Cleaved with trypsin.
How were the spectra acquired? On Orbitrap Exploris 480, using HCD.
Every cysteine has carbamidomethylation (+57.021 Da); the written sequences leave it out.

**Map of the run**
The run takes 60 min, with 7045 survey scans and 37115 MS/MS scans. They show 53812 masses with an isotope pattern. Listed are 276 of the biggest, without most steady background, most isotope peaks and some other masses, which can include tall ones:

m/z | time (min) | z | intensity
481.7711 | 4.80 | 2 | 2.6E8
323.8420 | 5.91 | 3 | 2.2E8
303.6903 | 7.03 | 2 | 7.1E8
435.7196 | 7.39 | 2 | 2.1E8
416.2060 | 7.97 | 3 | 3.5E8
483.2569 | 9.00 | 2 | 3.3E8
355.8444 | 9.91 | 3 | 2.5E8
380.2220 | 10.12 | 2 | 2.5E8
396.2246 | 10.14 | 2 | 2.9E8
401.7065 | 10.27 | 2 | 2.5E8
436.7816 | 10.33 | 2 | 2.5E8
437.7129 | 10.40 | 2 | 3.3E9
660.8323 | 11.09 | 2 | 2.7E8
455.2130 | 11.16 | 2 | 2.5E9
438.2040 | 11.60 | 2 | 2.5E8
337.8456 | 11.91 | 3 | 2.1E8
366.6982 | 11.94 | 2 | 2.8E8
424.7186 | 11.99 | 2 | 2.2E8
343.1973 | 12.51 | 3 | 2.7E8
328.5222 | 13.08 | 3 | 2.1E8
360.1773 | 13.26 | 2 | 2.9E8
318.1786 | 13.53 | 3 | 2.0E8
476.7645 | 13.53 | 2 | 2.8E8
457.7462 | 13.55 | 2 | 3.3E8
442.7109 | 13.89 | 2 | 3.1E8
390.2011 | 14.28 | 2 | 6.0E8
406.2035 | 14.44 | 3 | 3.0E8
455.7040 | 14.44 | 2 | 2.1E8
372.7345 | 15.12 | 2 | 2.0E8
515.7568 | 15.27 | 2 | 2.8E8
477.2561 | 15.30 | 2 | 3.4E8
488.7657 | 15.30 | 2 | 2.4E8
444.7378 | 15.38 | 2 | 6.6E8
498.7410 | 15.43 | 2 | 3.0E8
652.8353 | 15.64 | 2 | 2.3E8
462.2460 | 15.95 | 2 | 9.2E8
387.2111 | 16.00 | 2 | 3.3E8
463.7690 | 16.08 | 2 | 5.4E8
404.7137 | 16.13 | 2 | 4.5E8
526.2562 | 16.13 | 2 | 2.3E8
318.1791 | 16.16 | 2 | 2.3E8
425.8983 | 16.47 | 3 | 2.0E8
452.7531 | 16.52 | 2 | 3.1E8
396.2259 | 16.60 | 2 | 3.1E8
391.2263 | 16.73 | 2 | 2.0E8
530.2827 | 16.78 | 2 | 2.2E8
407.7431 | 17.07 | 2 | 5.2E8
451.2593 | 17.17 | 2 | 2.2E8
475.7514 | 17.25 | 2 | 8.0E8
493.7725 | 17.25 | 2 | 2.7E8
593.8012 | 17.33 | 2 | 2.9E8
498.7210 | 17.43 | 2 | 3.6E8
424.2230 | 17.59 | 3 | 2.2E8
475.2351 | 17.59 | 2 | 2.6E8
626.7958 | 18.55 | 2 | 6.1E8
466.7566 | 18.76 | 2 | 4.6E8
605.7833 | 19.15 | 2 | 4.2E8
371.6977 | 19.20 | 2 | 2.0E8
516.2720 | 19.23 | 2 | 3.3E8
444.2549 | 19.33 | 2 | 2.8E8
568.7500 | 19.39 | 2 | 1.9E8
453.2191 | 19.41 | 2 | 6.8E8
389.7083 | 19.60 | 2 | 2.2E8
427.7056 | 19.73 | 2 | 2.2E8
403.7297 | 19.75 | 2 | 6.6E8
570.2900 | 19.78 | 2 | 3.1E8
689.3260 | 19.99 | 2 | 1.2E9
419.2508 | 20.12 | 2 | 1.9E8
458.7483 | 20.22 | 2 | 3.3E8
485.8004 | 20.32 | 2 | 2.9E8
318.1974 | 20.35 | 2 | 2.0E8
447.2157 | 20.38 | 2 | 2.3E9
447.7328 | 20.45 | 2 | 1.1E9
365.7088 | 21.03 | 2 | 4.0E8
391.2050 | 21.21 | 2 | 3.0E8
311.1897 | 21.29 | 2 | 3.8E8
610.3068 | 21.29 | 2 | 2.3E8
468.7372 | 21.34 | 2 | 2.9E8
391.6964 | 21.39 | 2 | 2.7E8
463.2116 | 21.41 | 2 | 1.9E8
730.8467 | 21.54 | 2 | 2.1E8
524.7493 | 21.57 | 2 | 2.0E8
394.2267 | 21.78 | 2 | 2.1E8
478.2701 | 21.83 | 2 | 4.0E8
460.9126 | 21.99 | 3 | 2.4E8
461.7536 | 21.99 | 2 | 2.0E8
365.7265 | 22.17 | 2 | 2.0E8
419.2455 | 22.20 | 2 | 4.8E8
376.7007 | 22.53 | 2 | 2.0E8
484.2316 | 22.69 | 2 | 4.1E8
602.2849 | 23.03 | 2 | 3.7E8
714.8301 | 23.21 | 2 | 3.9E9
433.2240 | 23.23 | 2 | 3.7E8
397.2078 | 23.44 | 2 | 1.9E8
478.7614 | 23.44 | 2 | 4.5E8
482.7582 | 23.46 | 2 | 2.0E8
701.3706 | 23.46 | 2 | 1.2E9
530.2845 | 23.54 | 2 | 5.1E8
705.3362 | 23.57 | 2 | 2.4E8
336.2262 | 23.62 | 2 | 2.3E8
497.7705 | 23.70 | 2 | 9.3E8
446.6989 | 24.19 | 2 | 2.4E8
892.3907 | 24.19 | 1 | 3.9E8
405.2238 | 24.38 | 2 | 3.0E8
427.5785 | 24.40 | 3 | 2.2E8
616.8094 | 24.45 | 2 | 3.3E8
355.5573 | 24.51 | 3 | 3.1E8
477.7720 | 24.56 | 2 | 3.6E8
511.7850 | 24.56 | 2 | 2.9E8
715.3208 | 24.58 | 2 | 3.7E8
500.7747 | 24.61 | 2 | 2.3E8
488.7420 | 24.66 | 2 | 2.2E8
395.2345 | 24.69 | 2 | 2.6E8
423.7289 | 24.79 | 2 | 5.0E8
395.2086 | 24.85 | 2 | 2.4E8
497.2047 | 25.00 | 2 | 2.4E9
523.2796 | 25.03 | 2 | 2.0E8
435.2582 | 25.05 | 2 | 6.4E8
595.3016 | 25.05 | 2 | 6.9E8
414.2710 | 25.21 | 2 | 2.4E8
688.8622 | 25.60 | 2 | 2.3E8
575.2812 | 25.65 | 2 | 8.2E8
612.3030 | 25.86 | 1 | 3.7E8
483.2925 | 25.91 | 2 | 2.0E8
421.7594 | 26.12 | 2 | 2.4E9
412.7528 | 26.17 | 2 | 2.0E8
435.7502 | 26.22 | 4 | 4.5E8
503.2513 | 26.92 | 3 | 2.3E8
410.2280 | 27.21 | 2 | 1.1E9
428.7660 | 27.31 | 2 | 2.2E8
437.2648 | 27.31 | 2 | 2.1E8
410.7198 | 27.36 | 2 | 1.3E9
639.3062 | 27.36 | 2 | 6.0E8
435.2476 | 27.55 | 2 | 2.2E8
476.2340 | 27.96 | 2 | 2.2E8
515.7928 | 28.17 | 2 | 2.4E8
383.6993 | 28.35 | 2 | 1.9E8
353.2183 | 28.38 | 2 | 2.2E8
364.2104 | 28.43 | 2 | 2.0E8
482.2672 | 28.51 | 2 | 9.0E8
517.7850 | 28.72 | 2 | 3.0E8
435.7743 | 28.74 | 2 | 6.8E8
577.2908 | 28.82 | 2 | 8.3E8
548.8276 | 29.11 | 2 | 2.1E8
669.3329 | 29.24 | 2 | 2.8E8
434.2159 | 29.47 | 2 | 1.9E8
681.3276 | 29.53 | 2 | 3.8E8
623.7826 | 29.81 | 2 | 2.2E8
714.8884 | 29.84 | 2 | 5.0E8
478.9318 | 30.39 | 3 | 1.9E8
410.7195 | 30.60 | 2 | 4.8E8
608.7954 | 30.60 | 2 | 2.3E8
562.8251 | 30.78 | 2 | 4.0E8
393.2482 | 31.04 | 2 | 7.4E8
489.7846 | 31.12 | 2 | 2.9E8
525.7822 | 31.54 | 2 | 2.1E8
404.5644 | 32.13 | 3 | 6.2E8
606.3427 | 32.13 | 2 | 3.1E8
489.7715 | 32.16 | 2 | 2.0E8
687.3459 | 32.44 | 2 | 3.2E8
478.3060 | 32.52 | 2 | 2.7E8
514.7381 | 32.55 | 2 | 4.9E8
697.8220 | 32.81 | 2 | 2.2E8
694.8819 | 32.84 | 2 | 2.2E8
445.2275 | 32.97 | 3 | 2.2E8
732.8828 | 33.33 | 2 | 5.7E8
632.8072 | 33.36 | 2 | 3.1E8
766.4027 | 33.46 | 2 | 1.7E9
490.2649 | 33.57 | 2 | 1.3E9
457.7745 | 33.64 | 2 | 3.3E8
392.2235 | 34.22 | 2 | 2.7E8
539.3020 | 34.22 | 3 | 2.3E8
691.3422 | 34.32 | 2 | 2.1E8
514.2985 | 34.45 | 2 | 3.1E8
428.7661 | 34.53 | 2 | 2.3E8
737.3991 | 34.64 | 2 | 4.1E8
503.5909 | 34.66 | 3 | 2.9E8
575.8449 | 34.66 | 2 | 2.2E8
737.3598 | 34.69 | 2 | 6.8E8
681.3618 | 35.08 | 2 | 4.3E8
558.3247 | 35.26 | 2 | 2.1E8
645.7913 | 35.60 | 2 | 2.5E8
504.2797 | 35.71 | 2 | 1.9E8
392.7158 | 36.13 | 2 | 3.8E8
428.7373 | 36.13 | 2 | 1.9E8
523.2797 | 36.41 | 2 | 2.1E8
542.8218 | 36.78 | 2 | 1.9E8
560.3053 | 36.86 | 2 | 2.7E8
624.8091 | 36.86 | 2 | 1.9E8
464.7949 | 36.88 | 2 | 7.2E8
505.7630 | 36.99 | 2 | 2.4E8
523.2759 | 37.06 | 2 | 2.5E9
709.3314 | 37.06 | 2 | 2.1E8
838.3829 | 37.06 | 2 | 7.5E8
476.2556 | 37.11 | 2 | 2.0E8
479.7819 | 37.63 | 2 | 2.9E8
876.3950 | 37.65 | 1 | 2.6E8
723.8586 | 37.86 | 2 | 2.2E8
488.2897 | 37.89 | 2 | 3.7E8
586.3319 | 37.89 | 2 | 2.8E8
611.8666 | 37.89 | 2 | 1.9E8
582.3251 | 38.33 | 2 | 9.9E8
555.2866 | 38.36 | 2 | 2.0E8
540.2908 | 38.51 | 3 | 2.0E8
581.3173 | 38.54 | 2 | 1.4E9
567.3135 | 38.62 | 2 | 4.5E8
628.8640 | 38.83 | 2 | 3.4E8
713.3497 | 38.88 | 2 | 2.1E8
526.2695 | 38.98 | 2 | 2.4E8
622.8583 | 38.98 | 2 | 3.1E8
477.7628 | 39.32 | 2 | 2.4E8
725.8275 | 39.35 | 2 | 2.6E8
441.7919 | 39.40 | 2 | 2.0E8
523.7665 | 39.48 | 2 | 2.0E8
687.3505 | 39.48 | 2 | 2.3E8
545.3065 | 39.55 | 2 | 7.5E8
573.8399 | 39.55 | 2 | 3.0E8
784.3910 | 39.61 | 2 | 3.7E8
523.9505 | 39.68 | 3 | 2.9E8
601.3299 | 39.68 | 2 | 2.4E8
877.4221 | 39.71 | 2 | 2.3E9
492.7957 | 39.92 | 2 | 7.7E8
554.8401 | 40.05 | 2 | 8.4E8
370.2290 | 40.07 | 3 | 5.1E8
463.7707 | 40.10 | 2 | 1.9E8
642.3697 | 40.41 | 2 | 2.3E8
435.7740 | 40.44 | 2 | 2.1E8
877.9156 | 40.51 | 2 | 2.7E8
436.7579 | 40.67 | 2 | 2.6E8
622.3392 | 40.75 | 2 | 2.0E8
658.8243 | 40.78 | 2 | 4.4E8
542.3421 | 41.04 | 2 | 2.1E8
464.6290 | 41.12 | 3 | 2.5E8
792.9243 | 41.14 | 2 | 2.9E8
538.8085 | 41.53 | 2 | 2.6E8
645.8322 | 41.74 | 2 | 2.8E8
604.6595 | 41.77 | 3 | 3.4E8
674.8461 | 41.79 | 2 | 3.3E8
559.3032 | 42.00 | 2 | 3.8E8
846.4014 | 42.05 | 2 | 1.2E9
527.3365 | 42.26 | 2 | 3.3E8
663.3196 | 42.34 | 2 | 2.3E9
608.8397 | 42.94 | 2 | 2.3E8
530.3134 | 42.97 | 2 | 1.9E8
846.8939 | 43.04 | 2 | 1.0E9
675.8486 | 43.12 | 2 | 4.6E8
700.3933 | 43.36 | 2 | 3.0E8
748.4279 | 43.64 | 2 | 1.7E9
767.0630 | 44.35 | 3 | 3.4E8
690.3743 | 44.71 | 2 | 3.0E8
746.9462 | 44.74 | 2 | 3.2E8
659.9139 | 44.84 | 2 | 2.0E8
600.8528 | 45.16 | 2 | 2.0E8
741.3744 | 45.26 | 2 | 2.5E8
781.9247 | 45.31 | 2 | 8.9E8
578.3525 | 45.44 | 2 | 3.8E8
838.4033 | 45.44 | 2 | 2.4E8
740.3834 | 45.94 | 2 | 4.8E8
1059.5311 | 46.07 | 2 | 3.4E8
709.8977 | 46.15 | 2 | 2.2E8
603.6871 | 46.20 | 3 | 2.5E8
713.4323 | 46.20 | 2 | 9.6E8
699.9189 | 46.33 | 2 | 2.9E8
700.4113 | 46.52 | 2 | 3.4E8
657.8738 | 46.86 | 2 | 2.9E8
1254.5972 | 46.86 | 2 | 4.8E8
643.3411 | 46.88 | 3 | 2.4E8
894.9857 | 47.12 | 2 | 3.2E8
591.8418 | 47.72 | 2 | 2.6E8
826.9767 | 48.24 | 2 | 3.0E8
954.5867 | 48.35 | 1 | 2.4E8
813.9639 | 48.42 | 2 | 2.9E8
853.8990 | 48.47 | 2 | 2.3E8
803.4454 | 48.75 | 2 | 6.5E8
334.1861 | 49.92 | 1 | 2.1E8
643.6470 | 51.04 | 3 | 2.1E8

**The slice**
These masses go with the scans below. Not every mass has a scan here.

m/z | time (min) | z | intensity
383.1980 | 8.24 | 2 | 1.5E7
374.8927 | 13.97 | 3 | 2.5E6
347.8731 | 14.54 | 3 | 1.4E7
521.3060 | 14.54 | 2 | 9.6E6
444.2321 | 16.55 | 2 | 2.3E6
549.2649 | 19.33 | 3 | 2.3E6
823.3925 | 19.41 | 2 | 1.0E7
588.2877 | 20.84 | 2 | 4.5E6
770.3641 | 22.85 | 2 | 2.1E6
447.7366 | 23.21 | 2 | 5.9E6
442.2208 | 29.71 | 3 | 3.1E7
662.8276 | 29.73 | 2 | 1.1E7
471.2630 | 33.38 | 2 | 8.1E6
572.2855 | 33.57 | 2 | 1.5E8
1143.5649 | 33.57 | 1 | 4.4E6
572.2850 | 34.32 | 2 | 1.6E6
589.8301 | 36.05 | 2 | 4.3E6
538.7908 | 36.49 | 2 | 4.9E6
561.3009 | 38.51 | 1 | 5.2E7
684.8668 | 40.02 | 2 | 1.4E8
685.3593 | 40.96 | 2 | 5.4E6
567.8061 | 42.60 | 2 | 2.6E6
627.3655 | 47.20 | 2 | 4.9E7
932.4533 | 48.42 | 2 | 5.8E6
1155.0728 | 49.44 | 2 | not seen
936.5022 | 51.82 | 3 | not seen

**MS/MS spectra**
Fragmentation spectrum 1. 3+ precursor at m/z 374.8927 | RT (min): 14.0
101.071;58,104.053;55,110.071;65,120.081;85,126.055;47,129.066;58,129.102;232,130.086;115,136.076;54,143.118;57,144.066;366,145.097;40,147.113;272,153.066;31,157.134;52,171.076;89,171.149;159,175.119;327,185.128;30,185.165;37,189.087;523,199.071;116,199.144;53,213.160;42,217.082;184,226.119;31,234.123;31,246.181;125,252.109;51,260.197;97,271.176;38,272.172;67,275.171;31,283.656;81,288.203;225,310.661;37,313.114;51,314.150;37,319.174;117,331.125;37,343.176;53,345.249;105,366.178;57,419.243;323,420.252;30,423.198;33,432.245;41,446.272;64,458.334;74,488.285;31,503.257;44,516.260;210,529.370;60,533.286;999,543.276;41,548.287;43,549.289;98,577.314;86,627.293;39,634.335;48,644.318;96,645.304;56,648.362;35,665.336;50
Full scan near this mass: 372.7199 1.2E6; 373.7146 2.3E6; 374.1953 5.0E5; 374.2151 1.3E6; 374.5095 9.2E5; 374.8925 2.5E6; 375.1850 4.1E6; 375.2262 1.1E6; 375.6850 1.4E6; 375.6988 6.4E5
Putative peptide: NHKDVAIVVK, 0.90
Assigned peaks: 110.071 is Imm-H, 129.102 is y1-H2O, 130.086 is y1-NH3, 147.113 is y1, 246.181 is y2, 252.109 is b2, 345.249 is y3, 458.334 is y4, 529.370 is y5, 665.336 is b6

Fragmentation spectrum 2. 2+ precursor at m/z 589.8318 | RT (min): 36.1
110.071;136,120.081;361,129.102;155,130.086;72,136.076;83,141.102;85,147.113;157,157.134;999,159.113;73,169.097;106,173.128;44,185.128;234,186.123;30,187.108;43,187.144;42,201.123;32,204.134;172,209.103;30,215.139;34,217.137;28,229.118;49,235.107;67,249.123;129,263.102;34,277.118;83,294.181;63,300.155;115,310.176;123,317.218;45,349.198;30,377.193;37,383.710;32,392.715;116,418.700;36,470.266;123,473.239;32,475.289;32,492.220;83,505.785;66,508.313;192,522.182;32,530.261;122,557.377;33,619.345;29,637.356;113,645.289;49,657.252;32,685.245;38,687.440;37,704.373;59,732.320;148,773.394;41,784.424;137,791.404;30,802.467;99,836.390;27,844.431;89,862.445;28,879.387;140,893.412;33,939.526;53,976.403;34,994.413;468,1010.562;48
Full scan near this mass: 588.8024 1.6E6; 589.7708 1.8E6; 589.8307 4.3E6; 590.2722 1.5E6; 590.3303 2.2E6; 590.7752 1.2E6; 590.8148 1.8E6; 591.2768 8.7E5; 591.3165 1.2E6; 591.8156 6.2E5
Putative peptide: [Delta:H(2)C(2)]-AAAHDVLSALGK, 0.75 or none of these, 0.25
Assigned peaks: 110.071 is Imm-H, 129.102 is y1-H2O, 130.086 is y1-NH3, 141.102 is a2, 147.113 is y1, 169.097 is b2, 186.123 is y2-H2O, 187.108 is y2-NH3, 204.134 is y2, 317.218 is y3, 349.198 is a4, 377.193 is b4, 470.266 is y9(2+), 475.289 is y5, 492.220 is b5, 505.785 is y10(2+), 687.440 is y7, 704.373 is b7, 773.394 is b8-H2O, 791.404 is b8, 802.467 is y8, 844.431 is b9-H2O, 862.445 is b9, 939.526 is y9, 1010.562 is y10

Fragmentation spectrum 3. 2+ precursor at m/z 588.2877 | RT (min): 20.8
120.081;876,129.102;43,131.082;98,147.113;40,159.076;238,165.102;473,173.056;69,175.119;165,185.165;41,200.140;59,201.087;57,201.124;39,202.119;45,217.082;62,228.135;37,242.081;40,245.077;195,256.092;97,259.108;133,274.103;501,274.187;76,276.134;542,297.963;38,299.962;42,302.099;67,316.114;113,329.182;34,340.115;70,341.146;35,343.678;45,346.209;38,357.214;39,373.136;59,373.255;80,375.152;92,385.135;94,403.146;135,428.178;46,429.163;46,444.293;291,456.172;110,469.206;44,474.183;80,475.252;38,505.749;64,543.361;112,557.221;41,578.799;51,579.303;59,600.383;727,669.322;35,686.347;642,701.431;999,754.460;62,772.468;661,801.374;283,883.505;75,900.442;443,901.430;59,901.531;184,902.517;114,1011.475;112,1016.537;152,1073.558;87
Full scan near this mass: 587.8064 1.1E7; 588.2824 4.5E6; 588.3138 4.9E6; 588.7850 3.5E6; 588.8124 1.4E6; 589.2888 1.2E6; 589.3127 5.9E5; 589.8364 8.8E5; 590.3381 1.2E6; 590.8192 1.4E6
Putative peptide: FQVDPNEQAK, 0.99
Assigned peaks: 120.081 is Imm-F, 129.102 is y1-H2O, 147.113 is y1, 200.140 is y2-H2O, 201.124 is y2-NH3, 259.108 is b2-NH3, 276.134 is b2, 329.182 is y3-NH3, 341.146 is internal PNE, 343.678 is y6(2+), 346.209 is y3, 456.172 is internal DPNE, 469.206 is internal PNEQ, 475.252 is y4, 505.749 is y9-H2O(2+), 669.322 is y6-NH3, 686.347 is y6, 801.374 is y7, 900.442 is y8, 1011.475 is y9-NH3
Probable second peptide in the scan: TGDEATGVAVVR, 2+, precursor 587.81. Ions: 159.076 is b2, 175.119 is y1, 274.103 is b3, 274.187 is y2, 373.255 is y3, 403.146 is b4, 444.293 is y4, 474.183 is b5, 543.361 is y5, 600.383 is y6, 701.431 is y7, 772.468 is y8, 901.430 is b10, 1016.537 is y10, 1073.558 is y11

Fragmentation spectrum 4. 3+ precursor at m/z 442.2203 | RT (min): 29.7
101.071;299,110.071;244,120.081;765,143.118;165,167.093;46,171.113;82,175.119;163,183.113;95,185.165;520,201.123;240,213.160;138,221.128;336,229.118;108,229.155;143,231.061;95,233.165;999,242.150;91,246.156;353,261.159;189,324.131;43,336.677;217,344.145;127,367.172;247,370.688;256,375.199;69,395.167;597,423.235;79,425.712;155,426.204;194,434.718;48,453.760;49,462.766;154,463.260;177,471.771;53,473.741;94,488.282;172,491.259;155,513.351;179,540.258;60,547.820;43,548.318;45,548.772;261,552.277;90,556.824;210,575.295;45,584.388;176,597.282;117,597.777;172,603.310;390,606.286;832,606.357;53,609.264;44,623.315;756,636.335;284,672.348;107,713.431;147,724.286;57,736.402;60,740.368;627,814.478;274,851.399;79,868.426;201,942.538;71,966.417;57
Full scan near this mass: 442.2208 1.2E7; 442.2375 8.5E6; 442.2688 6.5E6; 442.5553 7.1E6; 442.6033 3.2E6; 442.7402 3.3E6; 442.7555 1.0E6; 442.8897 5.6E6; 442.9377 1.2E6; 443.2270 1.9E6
Putative peptide: IDDLQHDLEAR, 0.99
Assigned peaks: 101.071 is Imm-Q, 110.071 is Imm-H, 175.119 is y1, 201.123 is a2, 229.118 is b2, 246.156 is y2, 344.145 is b3, 370.688 is y6(2+), 375.199 is y3, 425.712 is y7-H2O(2+), 426.204 is y7-NH3(2+), 434.718 is y7(2+), 488.282 is y4, 491.259 is y8(2+), 540.258 is b9(2+), 548.772 is y9(2+), 597.282 is y10-H2O(2+), 597.777 is y10-NH3(2+), 603.310 is y5, 606.286 is y10(2+), 740.368 is y6, 851.399 is y7-NH3, 868.426 is y7
Probable second peptide in the scan: IVGLQTEAPLKR, 3+, precursor 442.27. Ions: 213.160 is b2, 513.351 is y4, 584.388 is y5, 713.431 is y6, 814.478 is y7, 942.538 is y8

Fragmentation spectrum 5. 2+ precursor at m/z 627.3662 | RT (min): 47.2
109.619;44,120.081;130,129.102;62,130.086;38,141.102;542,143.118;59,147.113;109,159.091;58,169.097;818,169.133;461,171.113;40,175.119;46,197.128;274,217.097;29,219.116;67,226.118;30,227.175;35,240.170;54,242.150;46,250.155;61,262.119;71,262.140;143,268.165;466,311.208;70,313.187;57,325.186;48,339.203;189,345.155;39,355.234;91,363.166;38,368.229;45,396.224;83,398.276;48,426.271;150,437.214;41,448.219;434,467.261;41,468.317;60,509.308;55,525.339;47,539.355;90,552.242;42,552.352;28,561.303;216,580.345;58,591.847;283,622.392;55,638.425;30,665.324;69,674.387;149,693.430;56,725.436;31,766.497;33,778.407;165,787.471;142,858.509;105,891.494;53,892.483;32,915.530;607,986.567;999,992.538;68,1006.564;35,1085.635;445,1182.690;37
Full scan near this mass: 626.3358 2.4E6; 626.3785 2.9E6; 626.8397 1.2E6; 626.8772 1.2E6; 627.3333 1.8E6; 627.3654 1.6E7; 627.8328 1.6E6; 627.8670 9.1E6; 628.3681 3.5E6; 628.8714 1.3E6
Putative peptide: APVAGALLIWDK, 0.99
Assigned peaks: 129.102 is y1-H2O, 130.086 is y1-NH3, 141.102 is a2, 143.118 is internal VA-CO, 147.113 is y1, 159.091 is Imm-W, 169.097 is b2, 169.133 is internal PV-CO, 171.113 is internal VA, 197.128 is internal PV, 227.175 is internal LL, 240.170 is a3, 242.150 is internal GAL, 250.155 is b3-H2O, 262.140 is y2, 268.165 is b3, 311.208 is a4, 313.187 is internal AGAL, 325.186 is internal PVAG, 339.203 is b4, 355.234 is internal GALL, 368.229 is a5, 396.224 is b5, 448.219 is y3, 467.261 is b6, 509.308 is internal PVAGAL, 552.352 is a7, 561.303 is y4, 580.345 is b7, 591.847 is y11(2+), 674.387 is y5, 693.430 is b8, 787.471 is y6, 858.509 is y7, 915.530 is y8, 986.567 is y9, 1085.635 is y10, 1182.690 is y11

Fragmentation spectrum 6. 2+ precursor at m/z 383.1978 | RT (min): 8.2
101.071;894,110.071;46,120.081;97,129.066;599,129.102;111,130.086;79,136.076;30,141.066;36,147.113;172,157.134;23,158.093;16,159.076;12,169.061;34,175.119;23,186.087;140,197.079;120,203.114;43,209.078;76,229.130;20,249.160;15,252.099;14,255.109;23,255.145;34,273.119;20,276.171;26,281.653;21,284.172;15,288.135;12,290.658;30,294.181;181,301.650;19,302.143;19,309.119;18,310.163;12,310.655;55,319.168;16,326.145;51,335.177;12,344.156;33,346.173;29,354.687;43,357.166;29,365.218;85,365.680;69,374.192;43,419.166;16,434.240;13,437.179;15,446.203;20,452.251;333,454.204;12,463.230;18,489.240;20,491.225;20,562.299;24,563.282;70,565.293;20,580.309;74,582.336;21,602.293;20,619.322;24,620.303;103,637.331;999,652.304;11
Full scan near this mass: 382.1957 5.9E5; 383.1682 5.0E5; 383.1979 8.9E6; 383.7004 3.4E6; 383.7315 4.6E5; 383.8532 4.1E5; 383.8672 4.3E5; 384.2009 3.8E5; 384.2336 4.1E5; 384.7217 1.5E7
Putative peptide: GAASGGAFK, 0.99
Assigned peaks: 101.071 is a2, 120.081 is Imm-F, 129.066 is b2, 129.102 is y1-H2O, 130.086 is y1-NH3, 141.066 is internal AS-H2O, 147.113 is y1, 159.076 is internal AS, 186.087 is internal GGA, 273.119 is internal ASGG, 276.171 is y2-H2O, 294.181 is y2, 310.163 is y7-H2O(2+), 310.655 is y7-NH3(2+), 319.168 is y7(2+), 326.145 is b5-H2O, 344.156 is b5, 346.173 is y8-NH3(2+), 354.687 is y8(2+), 365.218 is y3, 374.192 is prec-H2O(2+), 454.204 is b7-H2O, 619.322 is y7-H2O, 620.303 is y7-NH3, 637.331 is y7

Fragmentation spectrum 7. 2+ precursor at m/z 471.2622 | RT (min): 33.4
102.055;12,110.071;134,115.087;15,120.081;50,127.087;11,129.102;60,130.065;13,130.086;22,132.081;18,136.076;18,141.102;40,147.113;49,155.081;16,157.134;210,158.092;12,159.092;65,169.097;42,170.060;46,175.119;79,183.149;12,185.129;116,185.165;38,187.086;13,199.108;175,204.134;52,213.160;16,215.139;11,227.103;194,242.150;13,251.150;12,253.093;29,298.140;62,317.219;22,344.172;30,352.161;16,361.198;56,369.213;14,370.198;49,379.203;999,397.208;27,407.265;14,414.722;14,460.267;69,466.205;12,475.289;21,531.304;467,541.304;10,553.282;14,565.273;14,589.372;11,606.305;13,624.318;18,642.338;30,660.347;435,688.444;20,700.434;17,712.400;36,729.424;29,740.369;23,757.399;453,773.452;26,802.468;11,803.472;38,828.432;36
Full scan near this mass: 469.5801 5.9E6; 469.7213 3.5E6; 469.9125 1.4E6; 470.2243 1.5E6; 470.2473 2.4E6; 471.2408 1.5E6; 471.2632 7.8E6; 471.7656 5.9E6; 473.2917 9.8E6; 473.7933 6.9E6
Putative peptide: LAPEAVWR, 0.99
Assigned peaks: 102.055 is Imm-E, 141.102 is internal AP-CO, 157.134 is a2, 158.092 is y1-NH3, 159.092 is Imm-W, 169.097 is internal AP, 175.119 is y1, 185.129 is b2, 199.108 is internal PE-CO, 227.103 is internal PE, 298.140 is internal APE, 344.172 is y2-NH3, 361.198 is y2, 370.198 is y6-H2O(2+), 379.203 is y6(2+), 397.208 is internal PEAV, 414.722 is y7(2+), 460.267 is y3, 531.304 is y4, 642.338 is y5-H2O, 660.347 is y5, 740.369 is y6-NH3, 757.399 is y6, 828.432 is y7

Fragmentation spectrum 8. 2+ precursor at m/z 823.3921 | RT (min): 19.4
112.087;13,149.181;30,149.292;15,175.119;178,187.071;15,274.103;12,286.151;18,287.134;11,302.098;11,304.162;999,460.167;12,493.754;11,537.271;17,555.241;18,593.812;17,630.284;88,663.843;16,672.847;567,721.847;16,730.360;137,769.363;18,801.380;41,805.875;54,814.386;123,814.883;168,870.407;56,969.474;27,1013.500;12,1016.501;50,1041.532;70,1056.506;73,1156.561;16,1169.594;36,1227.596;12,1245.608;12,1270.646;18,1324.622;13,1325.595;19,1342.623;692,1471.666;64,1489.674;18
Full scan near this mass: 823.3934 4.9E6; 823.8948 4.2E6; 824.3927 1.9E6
Putative peptide: GEDGTLSVTRPNDER, 0.99
Assigned peaks: 112.087 is Imm-R-NH3, 175.119 is y1, 187.071 is b2, 274.103 is a3, 286.151 is y2-H2O, 287.134 is y2-NH3, 302.098 is b3, 304.162 is y2, 460.167 is b5, 493.754 is y8(2+), 537.271 is y9(2+), 555.241 is b6-H2O, 593.812 is y10(2+), 630.284 is y5, 663.843 is y12-H2O(2+), 672.847 is y12(2+), 721.847 is y13-NH3(2+), 730.360 is y13(2+), 769.363 is y6-NH3, 814.386 is prec-H2O(2+), 814.883 is prec-NH3(2+), 870.407 is y7-NH3, 969.474 is y8-NH3, 1016.501 is b10, 1056.506 is y9-NH3, 1169.594 is y10-NH3, 1227.596 is b12, 1270.646 is y11-NH3, 1324.622 is b13-H2O, 1325.595 is b13-NH3, 1342.623 is b13, 1471.666 is b14

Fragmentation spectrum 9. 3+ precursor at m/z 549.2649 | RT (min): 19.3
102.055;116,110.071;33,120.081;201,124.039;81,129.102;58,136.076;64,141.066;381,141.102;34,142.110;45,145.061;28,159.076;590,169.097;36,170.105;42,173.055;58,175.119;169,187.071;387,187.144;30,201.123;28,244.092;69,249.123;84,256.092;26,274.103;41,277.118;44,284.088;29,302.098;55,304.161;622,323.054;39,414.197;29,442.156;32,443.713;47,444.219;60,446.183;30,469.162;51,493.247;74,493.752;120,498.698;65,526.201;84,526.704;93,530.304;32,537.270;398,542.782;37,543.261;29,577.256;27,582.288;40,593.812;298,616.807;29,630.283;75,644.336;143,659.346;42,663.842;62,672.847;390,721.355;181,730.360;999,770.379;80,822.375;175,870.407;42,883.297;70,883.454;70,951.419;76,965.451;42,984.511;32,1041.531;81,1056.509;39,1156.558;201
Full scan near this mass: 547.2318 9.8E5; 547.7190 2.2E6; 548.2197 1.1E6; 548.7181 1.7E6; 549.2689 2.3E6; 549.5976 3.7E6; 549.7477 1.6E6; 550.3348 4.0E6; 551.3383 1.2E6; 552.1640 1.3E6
The same neutral mass as scan 8, in a different charge state and at about the same time. Shared peaks include scan 8's y1, y2, y5, y8(2+), y9(2+), y10(2+), y12(2+) and y13(2+).
Putative peptide: GEDGTLSVTRPNDER, 0.99
Assigned peaks: 102.055 is Imm-E, 145.061 is internal DG-CO, 159.076 is a2, 173.055 is internal DG, 175.119 is y1, 187.071 is b2, 201.123 is internal LS, 274.103 is a3, 284.088 is b3-H2O, 302.098 is b3, 304.161 is y2, 442.156 is b5-H2O, 444.219 is y7(2+), 493.752 is y8(2+), 537.270 is y9(2+), 543.261 is prec-H2O(3+), 593.812 is y10(2+), 630.283 is y5, 644.336 is y11(2+), 663.842 is y12-H2O(2+), 672.847 is y12(2+), 721.355 is y13-H2O(2+), 730.360 is y13(2+), 870.407 is y7-NH3, 1056.509 is y9-NH3

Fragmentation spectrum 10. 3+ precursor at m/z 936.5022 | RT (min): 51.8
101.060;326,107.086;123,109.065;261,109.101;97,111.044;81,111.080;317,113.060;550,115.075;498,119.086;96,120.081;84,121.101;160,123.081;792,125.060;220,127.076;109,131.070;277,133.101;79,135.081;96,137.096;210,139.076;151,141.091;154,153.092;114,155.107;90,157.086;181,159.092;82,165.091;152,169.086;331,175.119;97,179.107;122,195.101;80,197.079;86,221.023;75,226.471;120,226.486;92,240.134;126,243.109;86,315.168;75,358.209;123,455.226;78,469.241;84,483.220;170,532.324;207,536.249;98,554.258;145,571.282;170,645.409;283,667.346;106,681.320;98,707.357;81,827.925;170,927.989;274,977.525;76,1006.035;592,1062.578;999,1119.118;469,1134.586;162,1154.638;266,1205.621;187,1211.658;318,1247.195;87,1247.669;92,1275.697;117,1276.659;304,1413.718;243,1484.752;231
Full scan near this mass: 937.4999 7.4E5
Putative peptide: GSLGANAILGVSLAVAHAASEASDLPLFR, 0.99
Assigned peaks: 120.081 is Imm-F, 175.119 is y1, 240.134 is b3-H2O, 243.109 is internal GAN, 315.168 is b4, 483.220 is b6-NH3, 532.324 is y4, 554.258 is b7-NH3, 571.282 is b7, 645.409 is y5, 667.346 is b8-NH3, 707.357 is y13(2+), 827.925 is y16(2+), 927.989 is y18(2+), 977.525 is y19(2+), 1006.035 is y20(2+), 1062.578 is y21(2+), 1119.118 is y22(2+), 1134.586 is y10, 1154.638 is y23(2+), 1205.621 is y11, 1211.658 is y24(2+), 1247.195 is y25(2+), 1275.697 is y26(2+), 1276.659 is y12, 1413.718 is y13, 1484.752 is y14

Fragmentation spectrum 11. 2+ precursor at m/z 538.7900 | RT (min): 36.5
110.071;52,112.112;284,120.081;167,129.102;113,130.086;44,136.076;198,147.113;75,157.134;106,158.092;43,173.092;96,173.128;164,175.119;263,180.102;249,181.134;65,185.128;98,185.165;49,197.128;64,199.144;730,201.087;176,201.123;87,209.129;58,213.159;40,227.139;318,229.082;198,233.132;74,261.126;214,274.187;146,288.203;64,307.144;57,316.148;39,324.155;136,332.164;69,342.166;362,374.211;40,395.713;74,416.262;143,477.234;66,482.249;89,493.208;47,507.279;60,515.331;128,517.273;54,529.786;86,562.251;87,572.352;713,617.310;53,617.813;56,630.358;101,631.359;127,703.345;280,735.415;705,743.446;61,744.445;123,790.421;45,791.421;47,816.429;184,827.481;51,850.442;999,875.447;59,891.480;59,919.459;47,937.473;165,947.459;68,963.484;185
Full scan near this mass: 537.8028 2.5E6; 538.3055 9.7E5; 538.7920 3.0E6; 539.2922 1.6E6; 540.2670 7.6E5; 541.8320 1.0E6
Putative peptide: [Delta:H(2)C(2)]-LSDYGVQLR, 0.85 or none of these, 0.15
Assigned peaks: 112.112 is a1, 136.076 is Imm-Y, 158.092 is y1-NH3, 175.119 is y1, 199.144 is a2, 209.129 is b2-H2O, 227.139 is b2, 288.203 is y2, 324.155 is b3-H2O, 342.166 is b3, 416.262 is y3, 515.331 is y4, 529.786 is prec-H2O(2+), 562.251 is b5, 572.352 is y5, 735.415 is y6, 850.442 is y7, 919.459 is y8-H2O, 937.473 is y8

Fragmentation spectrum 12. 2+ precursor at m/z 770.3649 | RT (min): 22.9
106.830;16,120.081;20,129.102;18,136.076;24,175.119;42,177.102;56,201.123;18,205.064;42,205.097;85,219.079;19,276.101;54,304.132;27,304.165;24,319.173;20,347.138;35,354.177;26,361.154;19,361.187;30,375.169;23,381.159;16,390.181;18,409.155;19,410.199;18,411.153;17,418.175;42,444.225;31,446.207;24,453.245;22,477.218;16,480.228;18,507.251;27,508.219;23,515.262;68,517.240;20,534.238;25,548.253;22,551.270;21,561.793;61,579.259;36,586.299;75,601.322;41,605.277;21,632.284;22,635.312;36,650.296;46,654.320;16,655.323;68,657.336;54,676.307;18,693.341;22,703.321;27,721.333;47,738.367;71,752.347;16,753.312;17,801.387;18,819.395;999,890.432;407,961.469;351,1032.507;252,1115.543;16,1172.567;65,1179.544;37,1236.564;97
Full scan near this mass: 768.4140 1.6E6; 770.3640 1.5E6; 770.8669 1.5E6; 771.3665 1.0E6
Putative peptide: GFVGM[Oxidation]AAAPSGASTGSR, 0.99
Assigned peaks: 120.081 is Imm-F, 175.119 is y1, 177.102 is a2, 205.064 is internal GM[Oxidation], 205.097 is b2, 219.079 is internal M[Oxidation]A, 276.101 is internal GM[Oxidation]A, 304.132 is internal VGM[Oxidation], 304.165 is b3, 319.173 is y3, 347.138 is internal GM[Oxidation]AA, 361.154 is internal M[Oxidation]AAA, 361.187 is b4, 375.169 is internal VGM[Oxidation]A, 410.199 is y9(2+), 444.225 is b5-CH4SO, 480.228 is a5, 507.251 is y5, 508.219 is b5, 515.262 is b6-CH4SO, 579.259 is b6, 586.299 is b7-CH4SO, 632.284 is b7-H2O, 635.312 is y7, 650.296 is b7, 657.336 is b8-CH4SO, 693.341 is a8, 703.321 is b8-H2O, 721.333 is b8, 738.367 is prec-CH4SO(2+), 801.387 is y9-H2O, 819.395 is y9, 890.432 is y10, 961.469 is y11, 1032.507 is y12, 1115.543 is y13-CH4SO, 1172.567 is y14-CH4SO, 1179.544 is y13, 1236.564 is y14

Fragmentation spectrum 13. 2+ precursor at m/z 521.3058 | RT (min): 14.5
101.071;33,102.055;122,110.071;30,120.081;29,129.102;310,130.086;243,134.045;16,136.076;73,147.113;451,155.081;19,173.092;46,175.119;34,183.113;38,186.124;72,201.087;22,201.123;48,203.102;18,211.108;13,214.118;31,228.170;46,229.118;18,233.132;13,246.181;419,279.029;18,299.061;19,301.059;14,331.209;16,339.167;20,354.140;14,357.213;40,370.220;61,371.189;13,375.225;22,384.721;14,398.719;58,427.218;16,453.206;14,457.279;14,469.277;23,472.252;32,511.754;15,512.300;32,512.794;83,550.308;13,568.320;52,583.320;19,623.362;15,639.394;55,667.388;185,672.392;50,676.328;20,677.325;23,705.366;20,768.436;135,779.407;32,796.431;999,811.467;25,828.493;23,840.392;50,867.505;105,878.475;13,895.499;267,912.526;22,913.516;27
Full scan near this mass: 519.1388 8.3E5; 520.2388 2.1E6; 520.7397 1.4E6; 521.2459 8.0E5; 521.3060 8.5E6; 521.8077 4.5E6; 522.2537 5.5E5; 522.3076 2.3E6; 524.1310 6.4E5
Putative peptide: NVRPTVEVK, 0.99
Assigned peaks: 102.055 is Imm-E, 129.102 is y1-H2O, 130.086 is y1-NH3, 147.113 is y1, 183.113 is internal TV-H2O, 186.124 is a2, 201.123 is internal TV, 211.108 is internal VE-H2O, 214.118 is b2, 228.170 is y2-H2O, 229.118 is internal VE, 246.181 is y2, 357.213 is y3-H2O, 370.220 is b3, 375.225 is y3, 398.719 is b7(2+), 427.218 is internal PTVE, 512.300 is prec-H2O(2+), 512.794 is prec-NH3(2+), 550.308 is b5-H2O, 568.320 is b5, 639.394 is a6, 667.388 is b6, 672.392 is y6, 768.436 is a7, 779.407 is b7-NH3, 796.431 is b7, 811.467 is y7-NH3, 828.493 is y7, 867.505 is a8, 878.475 is b8-NH3, 895.499 is b8

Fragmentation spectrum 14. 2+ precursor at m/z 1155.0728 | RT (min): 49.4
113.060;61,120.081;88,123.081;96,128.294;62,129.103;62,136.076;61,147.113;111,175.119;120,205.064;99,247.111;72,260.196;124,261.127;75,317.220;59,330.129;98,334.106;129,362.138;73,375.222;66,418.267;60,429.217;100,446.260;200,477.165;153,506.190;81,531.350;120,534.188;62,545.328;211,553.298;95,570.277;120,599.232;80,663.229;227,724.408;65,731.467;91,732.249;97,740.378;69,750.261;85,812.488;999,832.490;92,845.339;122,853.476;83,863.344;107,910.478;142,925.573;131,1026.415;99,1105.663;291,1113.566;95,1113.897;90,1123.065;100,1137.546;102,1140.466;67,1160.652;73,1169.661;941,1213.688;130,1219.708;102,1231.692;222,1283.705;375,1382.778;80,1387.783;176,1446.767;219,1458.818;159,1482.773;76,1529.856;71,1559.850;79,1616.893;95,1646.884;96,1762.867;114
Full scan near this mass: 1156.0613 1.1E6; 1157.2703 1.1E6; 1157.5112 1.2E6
Putative peptide: DVM[Oxidation]GSWSAAGVADQSVTVLTGIK with an M+1 precursor, 0.90
Assigned peaks: 129.103 is y1-H2O, 147.113 is y1, 260.196 is y2, 317.220 is y3, 362.138 is b3, 418.267 is y4, 506.190 is b5, 531.350 is y5, 731.467 is y7, 1160.652 is y11, 1213.688 is y12-H2O, 1231.692 is y12, 1387.783 is y14, 1458.818 is y15, 1529.856 is y16, 1616.893 is y17

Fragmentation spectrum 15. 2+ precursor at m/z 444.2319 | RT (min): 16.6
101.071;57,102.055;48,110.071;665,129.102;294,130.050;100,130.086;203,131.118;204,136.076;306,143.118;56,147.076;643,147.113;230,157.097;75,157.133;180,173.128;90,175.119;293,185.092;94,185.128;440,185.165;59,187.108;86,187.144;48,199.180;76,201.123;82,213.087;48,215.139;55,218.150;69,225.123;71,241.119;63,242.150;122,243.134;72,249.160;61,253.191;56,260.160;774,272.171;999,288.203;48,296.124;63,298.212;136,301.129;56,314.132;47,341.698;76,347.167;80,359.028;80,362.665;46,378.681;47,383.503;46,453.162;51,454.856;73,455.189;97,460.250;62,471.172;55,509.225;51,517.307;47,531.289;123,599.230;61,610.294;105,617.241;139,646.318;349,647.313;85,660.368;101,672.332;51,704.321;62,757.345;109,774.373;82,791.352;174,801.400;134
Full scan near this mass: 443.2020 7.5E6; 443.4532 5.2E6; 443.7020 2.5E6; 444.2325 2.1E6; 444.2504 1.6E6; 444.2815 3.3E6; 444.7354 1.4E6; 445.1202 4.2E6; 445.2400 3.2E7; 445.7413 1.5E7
Putative peptide: LQDALGDR, 0.90
Assigned peaks: 101.071 is Imm-Q, 175.119 is y1, 225.123 is b2-NH3, 242.150 is b2, 347.167 is y3, 378.681 is y7-H2O(2+), 460.250 is y4, 531.289 is y5, 646.318 is y6, 757.345 is y7-NH3, 774.373 is y7

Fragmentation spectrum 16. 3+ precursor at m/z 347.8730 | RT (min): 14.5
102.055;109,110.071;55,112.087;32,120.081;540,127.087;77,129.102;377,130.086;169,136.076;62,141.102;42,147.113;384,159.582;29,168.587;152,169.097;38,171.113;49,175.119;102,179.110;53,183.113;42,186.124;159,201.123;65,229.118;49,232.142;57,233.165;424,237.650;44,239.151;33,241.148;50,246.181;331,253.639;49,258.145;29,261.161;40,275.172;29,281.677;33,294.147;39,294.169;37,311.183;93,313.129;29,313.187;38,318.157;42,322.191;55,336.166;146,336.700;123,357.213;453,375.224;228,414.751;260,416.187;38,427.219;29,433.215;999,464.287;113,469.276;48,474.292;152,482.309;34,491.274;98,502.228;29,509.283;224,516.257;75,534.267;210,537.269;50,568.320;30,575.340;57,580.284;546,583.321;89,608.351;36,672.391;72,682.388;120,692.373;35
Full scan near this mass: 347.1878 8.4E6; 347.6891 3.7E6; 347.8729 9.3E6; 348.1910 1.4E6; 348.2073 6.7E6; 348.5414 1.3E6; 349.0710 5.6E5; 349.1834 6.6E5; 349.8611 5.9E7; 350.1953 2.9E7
The same neutral mass as scan 13, at another charge and at about the same time. Shared peaks include scan 13's b5, y1, y2, y3 and y6.
Putative peptide: NVRPTVEVK, 0.99
Assigned peaks: 102.055 is Imm-E, 112.087 is Imm-R-NH3, 129.102 is y1-H2O, 130.086 is y1-NH3, 147.113 is y1, 179.110 is y3-H2O(2+), 186.124 is a2, 237.650 is y4(2+), 246.181 is y2, 336.700 is y6(2+), 357.213 is y3-H2O, 375.224 is y3, 414.751 is y7(2+), 427.219 is internal PTVE, 464.287 is y8(2+), 474.292 is y4, 568.320 is b5, 575.340 is y5, 672.391 is y6

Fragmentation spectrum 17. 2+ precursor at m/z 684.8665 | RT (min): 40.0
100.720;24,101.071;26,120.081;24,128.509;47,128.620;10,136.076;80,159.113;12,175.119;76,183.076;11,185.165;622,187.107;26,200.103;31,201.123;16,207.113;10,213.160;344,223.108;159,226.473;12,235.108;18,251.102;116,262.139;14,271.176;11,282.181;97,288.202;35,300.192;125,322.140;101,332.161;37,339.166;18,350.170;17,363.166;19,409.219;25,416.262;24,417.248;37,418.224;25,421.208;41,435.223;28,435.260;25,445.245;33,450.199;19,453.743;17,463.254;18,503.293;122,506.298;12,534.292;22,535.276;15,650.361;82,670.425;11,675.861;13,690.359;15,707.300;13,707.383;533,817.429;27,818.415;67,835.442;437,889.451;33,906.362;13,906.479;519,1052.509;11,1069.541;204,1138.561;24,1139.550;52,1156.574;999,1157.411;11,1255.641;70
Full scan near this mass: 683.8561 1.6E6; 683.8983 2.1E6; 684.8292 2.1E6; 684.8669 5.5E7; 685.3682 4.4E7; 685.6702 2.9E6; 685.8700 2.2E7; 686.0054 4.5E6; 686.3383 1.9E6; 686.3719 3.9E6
Putative peptide: IVSYAQGFSQLR, 0.99
Assigned peaks: 101.071 is Imm-Q, 120.081 is Imm-F, 136.076 is Imm-Y, 159.113 is internal VS-CO, 175.119 is y1, 185.165 is a2, 187.107 is internal VS, 200.103 is internal AQ, 207.113 is internal YA-CO, 213.160 is b2, 223.108 is internal SY-CO, 235.108 is internal YA, 251.102 is internal SY, 271.176 is y2-NH3, 282.181 is b3-H2O, 288.202 is y2, 300.192 is b3, 322.140 is internal SYA, 332.161 is internal VSY-H2O, 350.170 is internal VSY, 363.166 is internal YAQ, 409.219 is y7-H2O(2+), 416.262 is y3, 418.224 is y7(2+), 421.208 is internal VSYA, 435.260 is a4, 445.245 is b4-H2O, 450.199 is internal SYAQ, 453.743 is y8(2+), 463.254 is b4, 503.293 is y4, 506.298 is a5, 534.292 is b5, 535.276 is y9(2+), 650.361 is y5, 675.861 is prec-H2O(2+), 690.359 is y6-NH3, 707.383 is y6, 817.429 is y7-H2O, 818.415 is y7-NH3, 835.442 is y7, 889.451 is y8-NH3, 906.479 is y8, 1052.509 is y9-NH3, 1069.541 is y9, 1138.561 is y10-H2O, 1139.550 is y10-NH3, 1156.574 is y10, 1255.641 is y11

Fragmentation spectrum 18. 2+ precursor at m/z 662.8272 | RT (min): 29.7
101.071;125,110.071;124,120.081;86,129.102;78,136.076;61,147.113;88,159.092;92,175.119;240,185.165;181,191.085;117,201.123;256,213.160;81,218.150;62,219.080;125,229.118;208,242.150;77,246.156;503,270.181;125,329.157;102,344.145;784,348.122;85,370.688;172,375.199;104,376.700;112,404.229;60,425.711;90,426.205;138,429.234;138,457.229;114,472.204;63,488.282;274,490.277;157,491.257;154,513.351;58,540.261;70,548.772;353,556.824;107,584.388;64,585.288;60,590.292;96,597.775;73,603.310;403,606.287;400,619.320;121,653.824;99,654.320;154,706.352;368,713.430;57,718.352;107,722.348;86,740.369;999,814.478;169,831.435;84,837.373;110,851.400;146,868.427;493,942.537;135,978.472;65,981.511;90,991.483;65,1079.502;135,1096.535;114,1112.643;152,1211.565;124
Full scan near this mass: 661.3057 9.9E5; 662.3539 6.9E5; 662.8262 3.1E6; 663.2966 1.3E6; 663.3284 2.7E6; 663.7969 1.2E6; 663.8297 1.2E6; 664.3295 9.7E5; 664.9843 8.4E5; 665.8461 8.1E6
Same neutral mass as scan 4, at another charge and at about the same time. The peaks in common include that scan's y4, y5, y6, y6(2+), y7, y8(2+), y9(2+) and y10(2+).
Putative peptide: IDDLQHDLEAR, 0.99
Assigned peaks: 101.071 is Imm-Q, 110.071 is Imm-H, 175.119 is y1, 201.123 is a2, 229.118 is b2, 242.150 is internal LQ, 246.156 is y2, 344.145 is b3, 370.688 is y6(2+), 375.199 is y3, 425.711 is y7-H2O(2+), 426.205 is y7-NH3(2+), 429.234 is a4, 457.229 is b4, 472.204 is internal DDLQ, 488.282 is y4, 491.257 is y8(2+), 548.772 is y9(2+), 585.288 is b5, 597.775 is y10-NH3(2+), 603.310 is y5, 606.287 is y10(2+), 653.824 is prec-H2O(2+), 654.320 is prec-NH3(2+), 722.348 is b6, 740.369 is y6, 837.373 is b7, 851.400 is y7-NH3, 868.427 is y7, 981.511 is y8, 1079.502 is b9, 1096.535 is y9, 1211.565 is y10
Probable second peptide in the scan: M[Oxidation]AEM[Oxidation]IQADWAK, 2+, precursor 663.30. Ions: 147.113 is y1, 218.150 is y2, 219.080 is b2, 348.122 is b3, 404.229 is y3, 590.292 is y5, 718.352 is y6, 831.435 is y7, 978.472 is y8

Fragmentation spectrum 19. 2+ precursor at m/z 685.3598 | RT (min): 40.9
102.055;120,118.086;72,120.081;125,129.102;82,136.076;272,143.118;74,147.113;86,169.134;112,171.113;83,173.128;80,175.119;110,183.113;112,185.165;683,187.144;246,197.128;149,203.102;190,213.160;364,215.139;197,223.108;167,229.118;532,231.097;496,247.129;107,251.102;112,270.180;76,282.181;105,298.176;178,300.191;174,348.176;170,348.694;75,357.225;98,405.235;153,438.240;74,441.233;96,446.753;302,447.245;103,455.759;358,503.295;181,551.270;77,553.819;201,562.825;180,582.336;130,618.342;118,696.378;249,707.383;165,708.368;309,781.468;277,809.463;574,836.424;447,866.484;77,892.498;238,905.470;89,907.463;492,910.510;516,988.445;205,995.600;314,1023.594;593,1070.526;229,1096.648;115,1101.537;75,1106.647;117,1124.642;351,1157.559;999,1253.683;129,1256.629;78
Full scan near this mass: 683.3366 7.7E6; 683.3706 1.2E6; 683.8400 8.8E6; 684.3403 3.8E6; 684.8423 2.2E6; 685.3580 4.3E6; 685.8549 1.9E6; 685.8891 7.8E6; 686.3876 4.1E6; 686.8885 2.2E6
Compared with scan 17, this peptide measures about 0.99 Da heavier. The peaks in common include scan 17's b2, b3, y1, y4 and y6. Moved by the same mass: that scan's y7 to 836.424, y8 to 907.463, y9 to 1070.526, y10 to 1157.559, y11 to 1256.629.
Putative peptide: IVSYAQ[Deamidated]GFSQLR, 0.95
Assigned peaks: 120.081 is Imm-F, 136.076 is Imm-Y, 175.119 is y1, 185.165 is a2, 213.160 is b2, 282.181 is b3-H2O, 300.191 is b3, 503.295 is y4, 707.383 is y6, 836.424 is y7, 907.463 is y8, 1070.526 is y9, 1157.559 is y10, 1256.629 is y11

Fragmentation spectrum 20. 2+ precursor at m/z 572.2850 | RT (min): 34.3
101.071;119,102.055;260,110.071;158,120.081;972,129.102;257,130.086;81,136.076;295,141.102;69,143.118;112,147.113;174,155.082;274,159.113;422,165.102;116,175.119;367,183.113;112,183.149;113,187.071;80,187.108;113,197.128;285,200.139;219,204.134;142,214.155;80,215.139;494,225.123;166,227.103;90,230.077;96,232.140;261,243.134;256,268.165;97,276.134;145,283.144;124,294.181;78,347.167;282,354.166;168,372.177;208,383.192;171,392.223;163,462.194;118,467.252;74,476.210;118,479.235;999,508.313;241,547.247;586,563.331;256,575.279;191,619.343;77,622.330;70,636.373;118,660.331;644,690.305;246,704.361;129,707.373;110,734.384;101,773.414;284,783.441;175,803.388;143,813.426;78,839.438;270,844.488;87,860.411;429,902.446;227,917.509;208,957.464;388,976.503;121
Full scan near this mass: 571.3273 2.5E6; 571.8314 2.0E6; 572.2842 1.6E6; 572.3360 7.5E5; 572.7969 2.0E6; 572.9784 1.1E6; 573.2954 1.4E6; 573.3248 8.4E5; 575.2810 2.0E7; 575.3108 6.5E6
Putative peptide: SVPGLDIDGDR, 0.99
Assigned peaks: 159.113 is a2, 175.119 is y1, 187.108 is b2, 268.165 is internal PGL, 347.167 is y3, 383.192 is internal PGLD, 462.194 is y4, 479.235 is y9(2+), 575.279 is y5, 690.305 is y6, 803.388 is y7, 860.411 is y8, 957.464 is y9

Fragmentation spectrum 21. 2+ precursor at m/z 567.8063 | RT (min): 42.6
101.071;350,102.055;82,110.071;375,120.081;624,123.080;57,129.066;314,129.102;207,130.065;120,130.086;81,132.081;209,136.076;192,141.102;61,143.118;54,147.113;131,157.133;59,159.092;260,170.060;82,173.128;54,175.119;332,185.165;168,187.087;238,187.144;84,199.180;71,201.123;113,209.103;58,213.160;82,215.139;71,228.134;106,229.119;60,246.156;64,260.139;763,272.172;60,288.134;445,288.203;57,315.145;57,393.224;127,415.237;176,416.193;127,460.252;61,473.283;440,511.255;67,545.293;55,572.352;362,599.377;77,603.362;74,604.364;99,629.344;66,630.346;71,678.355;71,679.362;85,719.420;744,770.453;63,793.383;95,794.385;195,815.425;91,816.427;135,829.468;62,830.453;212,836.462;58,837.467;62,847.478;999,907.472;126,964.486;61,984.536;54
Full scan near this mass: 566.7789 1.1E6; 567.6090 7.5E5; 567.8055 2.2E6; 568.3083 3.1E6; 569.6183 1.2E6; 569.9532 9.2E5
Putative peptide: TWQFVGQLR, 0.99
Assigned peaks: 101.071 is Imm-Q, 120.081 is Imm-F, 159.092 is Imm-W, 175.119 is y1, 260.139 is a2, 288.134 is b2, 288.203 is y2, 315.145 is internal WQ, 416.193 is b3, 473.283 is y4, 572.352 is y5, 719.420 is y6, 830.453 is y7-NH3, 847.478 is y7

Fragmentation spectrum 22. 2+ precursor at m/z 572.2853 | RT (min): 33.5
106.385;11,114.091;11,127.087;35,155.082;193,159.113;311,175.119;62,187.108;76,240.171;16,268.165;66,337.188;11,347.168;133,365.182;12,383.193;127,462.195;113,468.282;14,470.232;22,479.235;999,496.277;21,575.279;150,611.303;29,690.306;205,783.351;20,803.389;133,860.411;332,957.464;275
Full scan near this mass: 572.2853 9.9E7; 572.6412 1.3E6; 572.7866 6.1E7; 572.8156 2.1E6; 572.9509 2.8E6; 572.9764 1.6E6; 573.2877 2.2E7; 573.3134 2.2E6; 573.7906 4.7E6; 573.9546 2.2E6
Same precursor as scan 20. The peaks in common include that scan's y3, y4, y5, y6, y7, y8, y9 and y9(2+).
Putative peptide: SVPGLDIDGDR, 0.99
Assigned peaks: 127.087 is internal PG-CO, 155.082 is internal PG, 159.113 is a2, 175.119 is y1, 187.108 is b2, 268.165 is internal PGL, 347.168 is y3, 383.193 is internal PGLD, 462.195 is y4, 470.232 is y9-H2O(2+), 479.235 is y9(2+), 496.277 is internal PGLDI, 575.279 is y5, 611.303 is internal PGLDID, 690.306 is y6, 803.389 is y7, 860.411 is y8, 957.464 is y9

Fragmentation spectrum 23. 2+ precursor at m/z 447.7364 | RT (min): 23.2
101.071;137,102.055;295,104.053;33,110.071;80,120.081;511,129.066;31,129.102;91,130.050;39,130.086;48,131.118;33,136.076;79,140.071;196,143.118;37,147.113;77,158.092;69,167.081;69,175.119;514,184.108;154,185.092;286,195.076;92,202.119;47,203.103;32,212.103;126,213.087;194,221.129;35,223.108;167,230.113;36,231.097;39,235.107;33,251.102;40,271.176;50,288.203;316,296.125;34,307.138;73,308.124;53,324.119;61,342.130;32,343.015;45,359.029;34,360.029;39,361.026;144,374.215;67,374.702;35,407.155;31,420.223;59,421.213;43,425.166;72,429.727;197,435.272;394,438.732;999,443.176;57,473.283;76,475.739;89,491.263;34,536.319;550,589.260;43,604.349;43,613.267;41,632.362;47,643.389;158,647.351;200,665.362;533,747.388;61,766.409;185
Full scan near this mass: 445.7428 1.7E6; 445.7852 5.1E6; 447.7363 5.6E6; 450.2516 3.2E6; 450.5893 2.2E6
Putative peptide: QTETFLR, 0.99
Assigned peaks: 101.071 is a1, 102.055 is Imm-E, 120.081 is Imm-F, 158.092 is y1-NH3, 175.119 is y1, 202.119 is a2, 203.103 is internal TE-CO, 212.103 is b2-H2O, 213.087 is b2-NH3, 230.113 is b2, 231.097 is internal TE, 271.176 is y2-NH3, 288.203 is y2, 342.130 is b3-NH3, 374.702 is y6-H2O(2+), 435.272 is y3, 438.732 is prec-H2O(2+), 443.176 is b4-NH3, 536.319 is y4, 589.260 is b5-H2O, 647.351 is y5-H2O, 665.362 is y5, 766.409 is y6

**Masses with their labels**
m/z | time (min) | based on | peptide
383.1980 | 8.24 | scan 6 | GAASGGAFK
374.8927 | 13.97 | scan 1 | NHKDVAIVVK
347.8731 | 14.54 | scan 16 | NVRPTVEVK
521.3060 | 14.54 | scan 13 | NVRPTVEVK
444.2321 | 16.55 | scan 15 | LQDALGDR
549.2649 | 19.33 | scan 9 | GEDGTLSVTRPNDER
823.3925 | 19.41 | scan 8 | GEDGTLSVTRPNDER
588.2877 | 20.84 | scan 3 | FQVDPNEQAK
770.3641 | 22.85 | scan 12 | GFVGM[Oxidation]AAAPSGASTGSR
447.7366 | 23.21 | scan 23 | QTETFLR
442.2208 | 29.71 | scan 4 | IDDLQHDLEAR
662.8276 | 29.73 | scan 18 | IDDLQHDLEAR
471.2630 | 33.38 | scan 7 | LAPEAVWR
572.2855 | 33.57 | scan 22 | SVPGLDIDGDR
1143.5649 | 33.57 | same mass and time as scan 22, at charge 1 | SVPGLDIDGDR
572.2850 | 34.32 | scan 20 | SVPGLDIDGDR
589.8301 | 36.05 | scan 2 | [Delta:H(2)C(2)]-AAAHDVLSALGK (uncertain)
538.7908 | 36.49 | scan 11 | [Delta:H(2)C(2)]-LSDYGVQLR
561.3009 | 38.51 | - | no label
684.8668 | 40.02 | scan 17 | IVSYAQGFSQLR
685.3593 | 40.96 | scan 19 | IVSYAQ[Deamidated]GFSQLR
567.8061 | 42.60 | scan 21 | TWQFVGQLR
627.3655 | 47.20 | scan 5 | APVAGALLIWDK
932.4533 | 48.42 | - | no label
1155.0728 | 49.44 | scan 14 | DVM[Oxidation]GSWSAAGVADQSVTVLTGIK with an M+1 precursor
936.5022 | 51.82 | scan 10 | GSLGANAILGVSLAVAHAASEASDLPLFR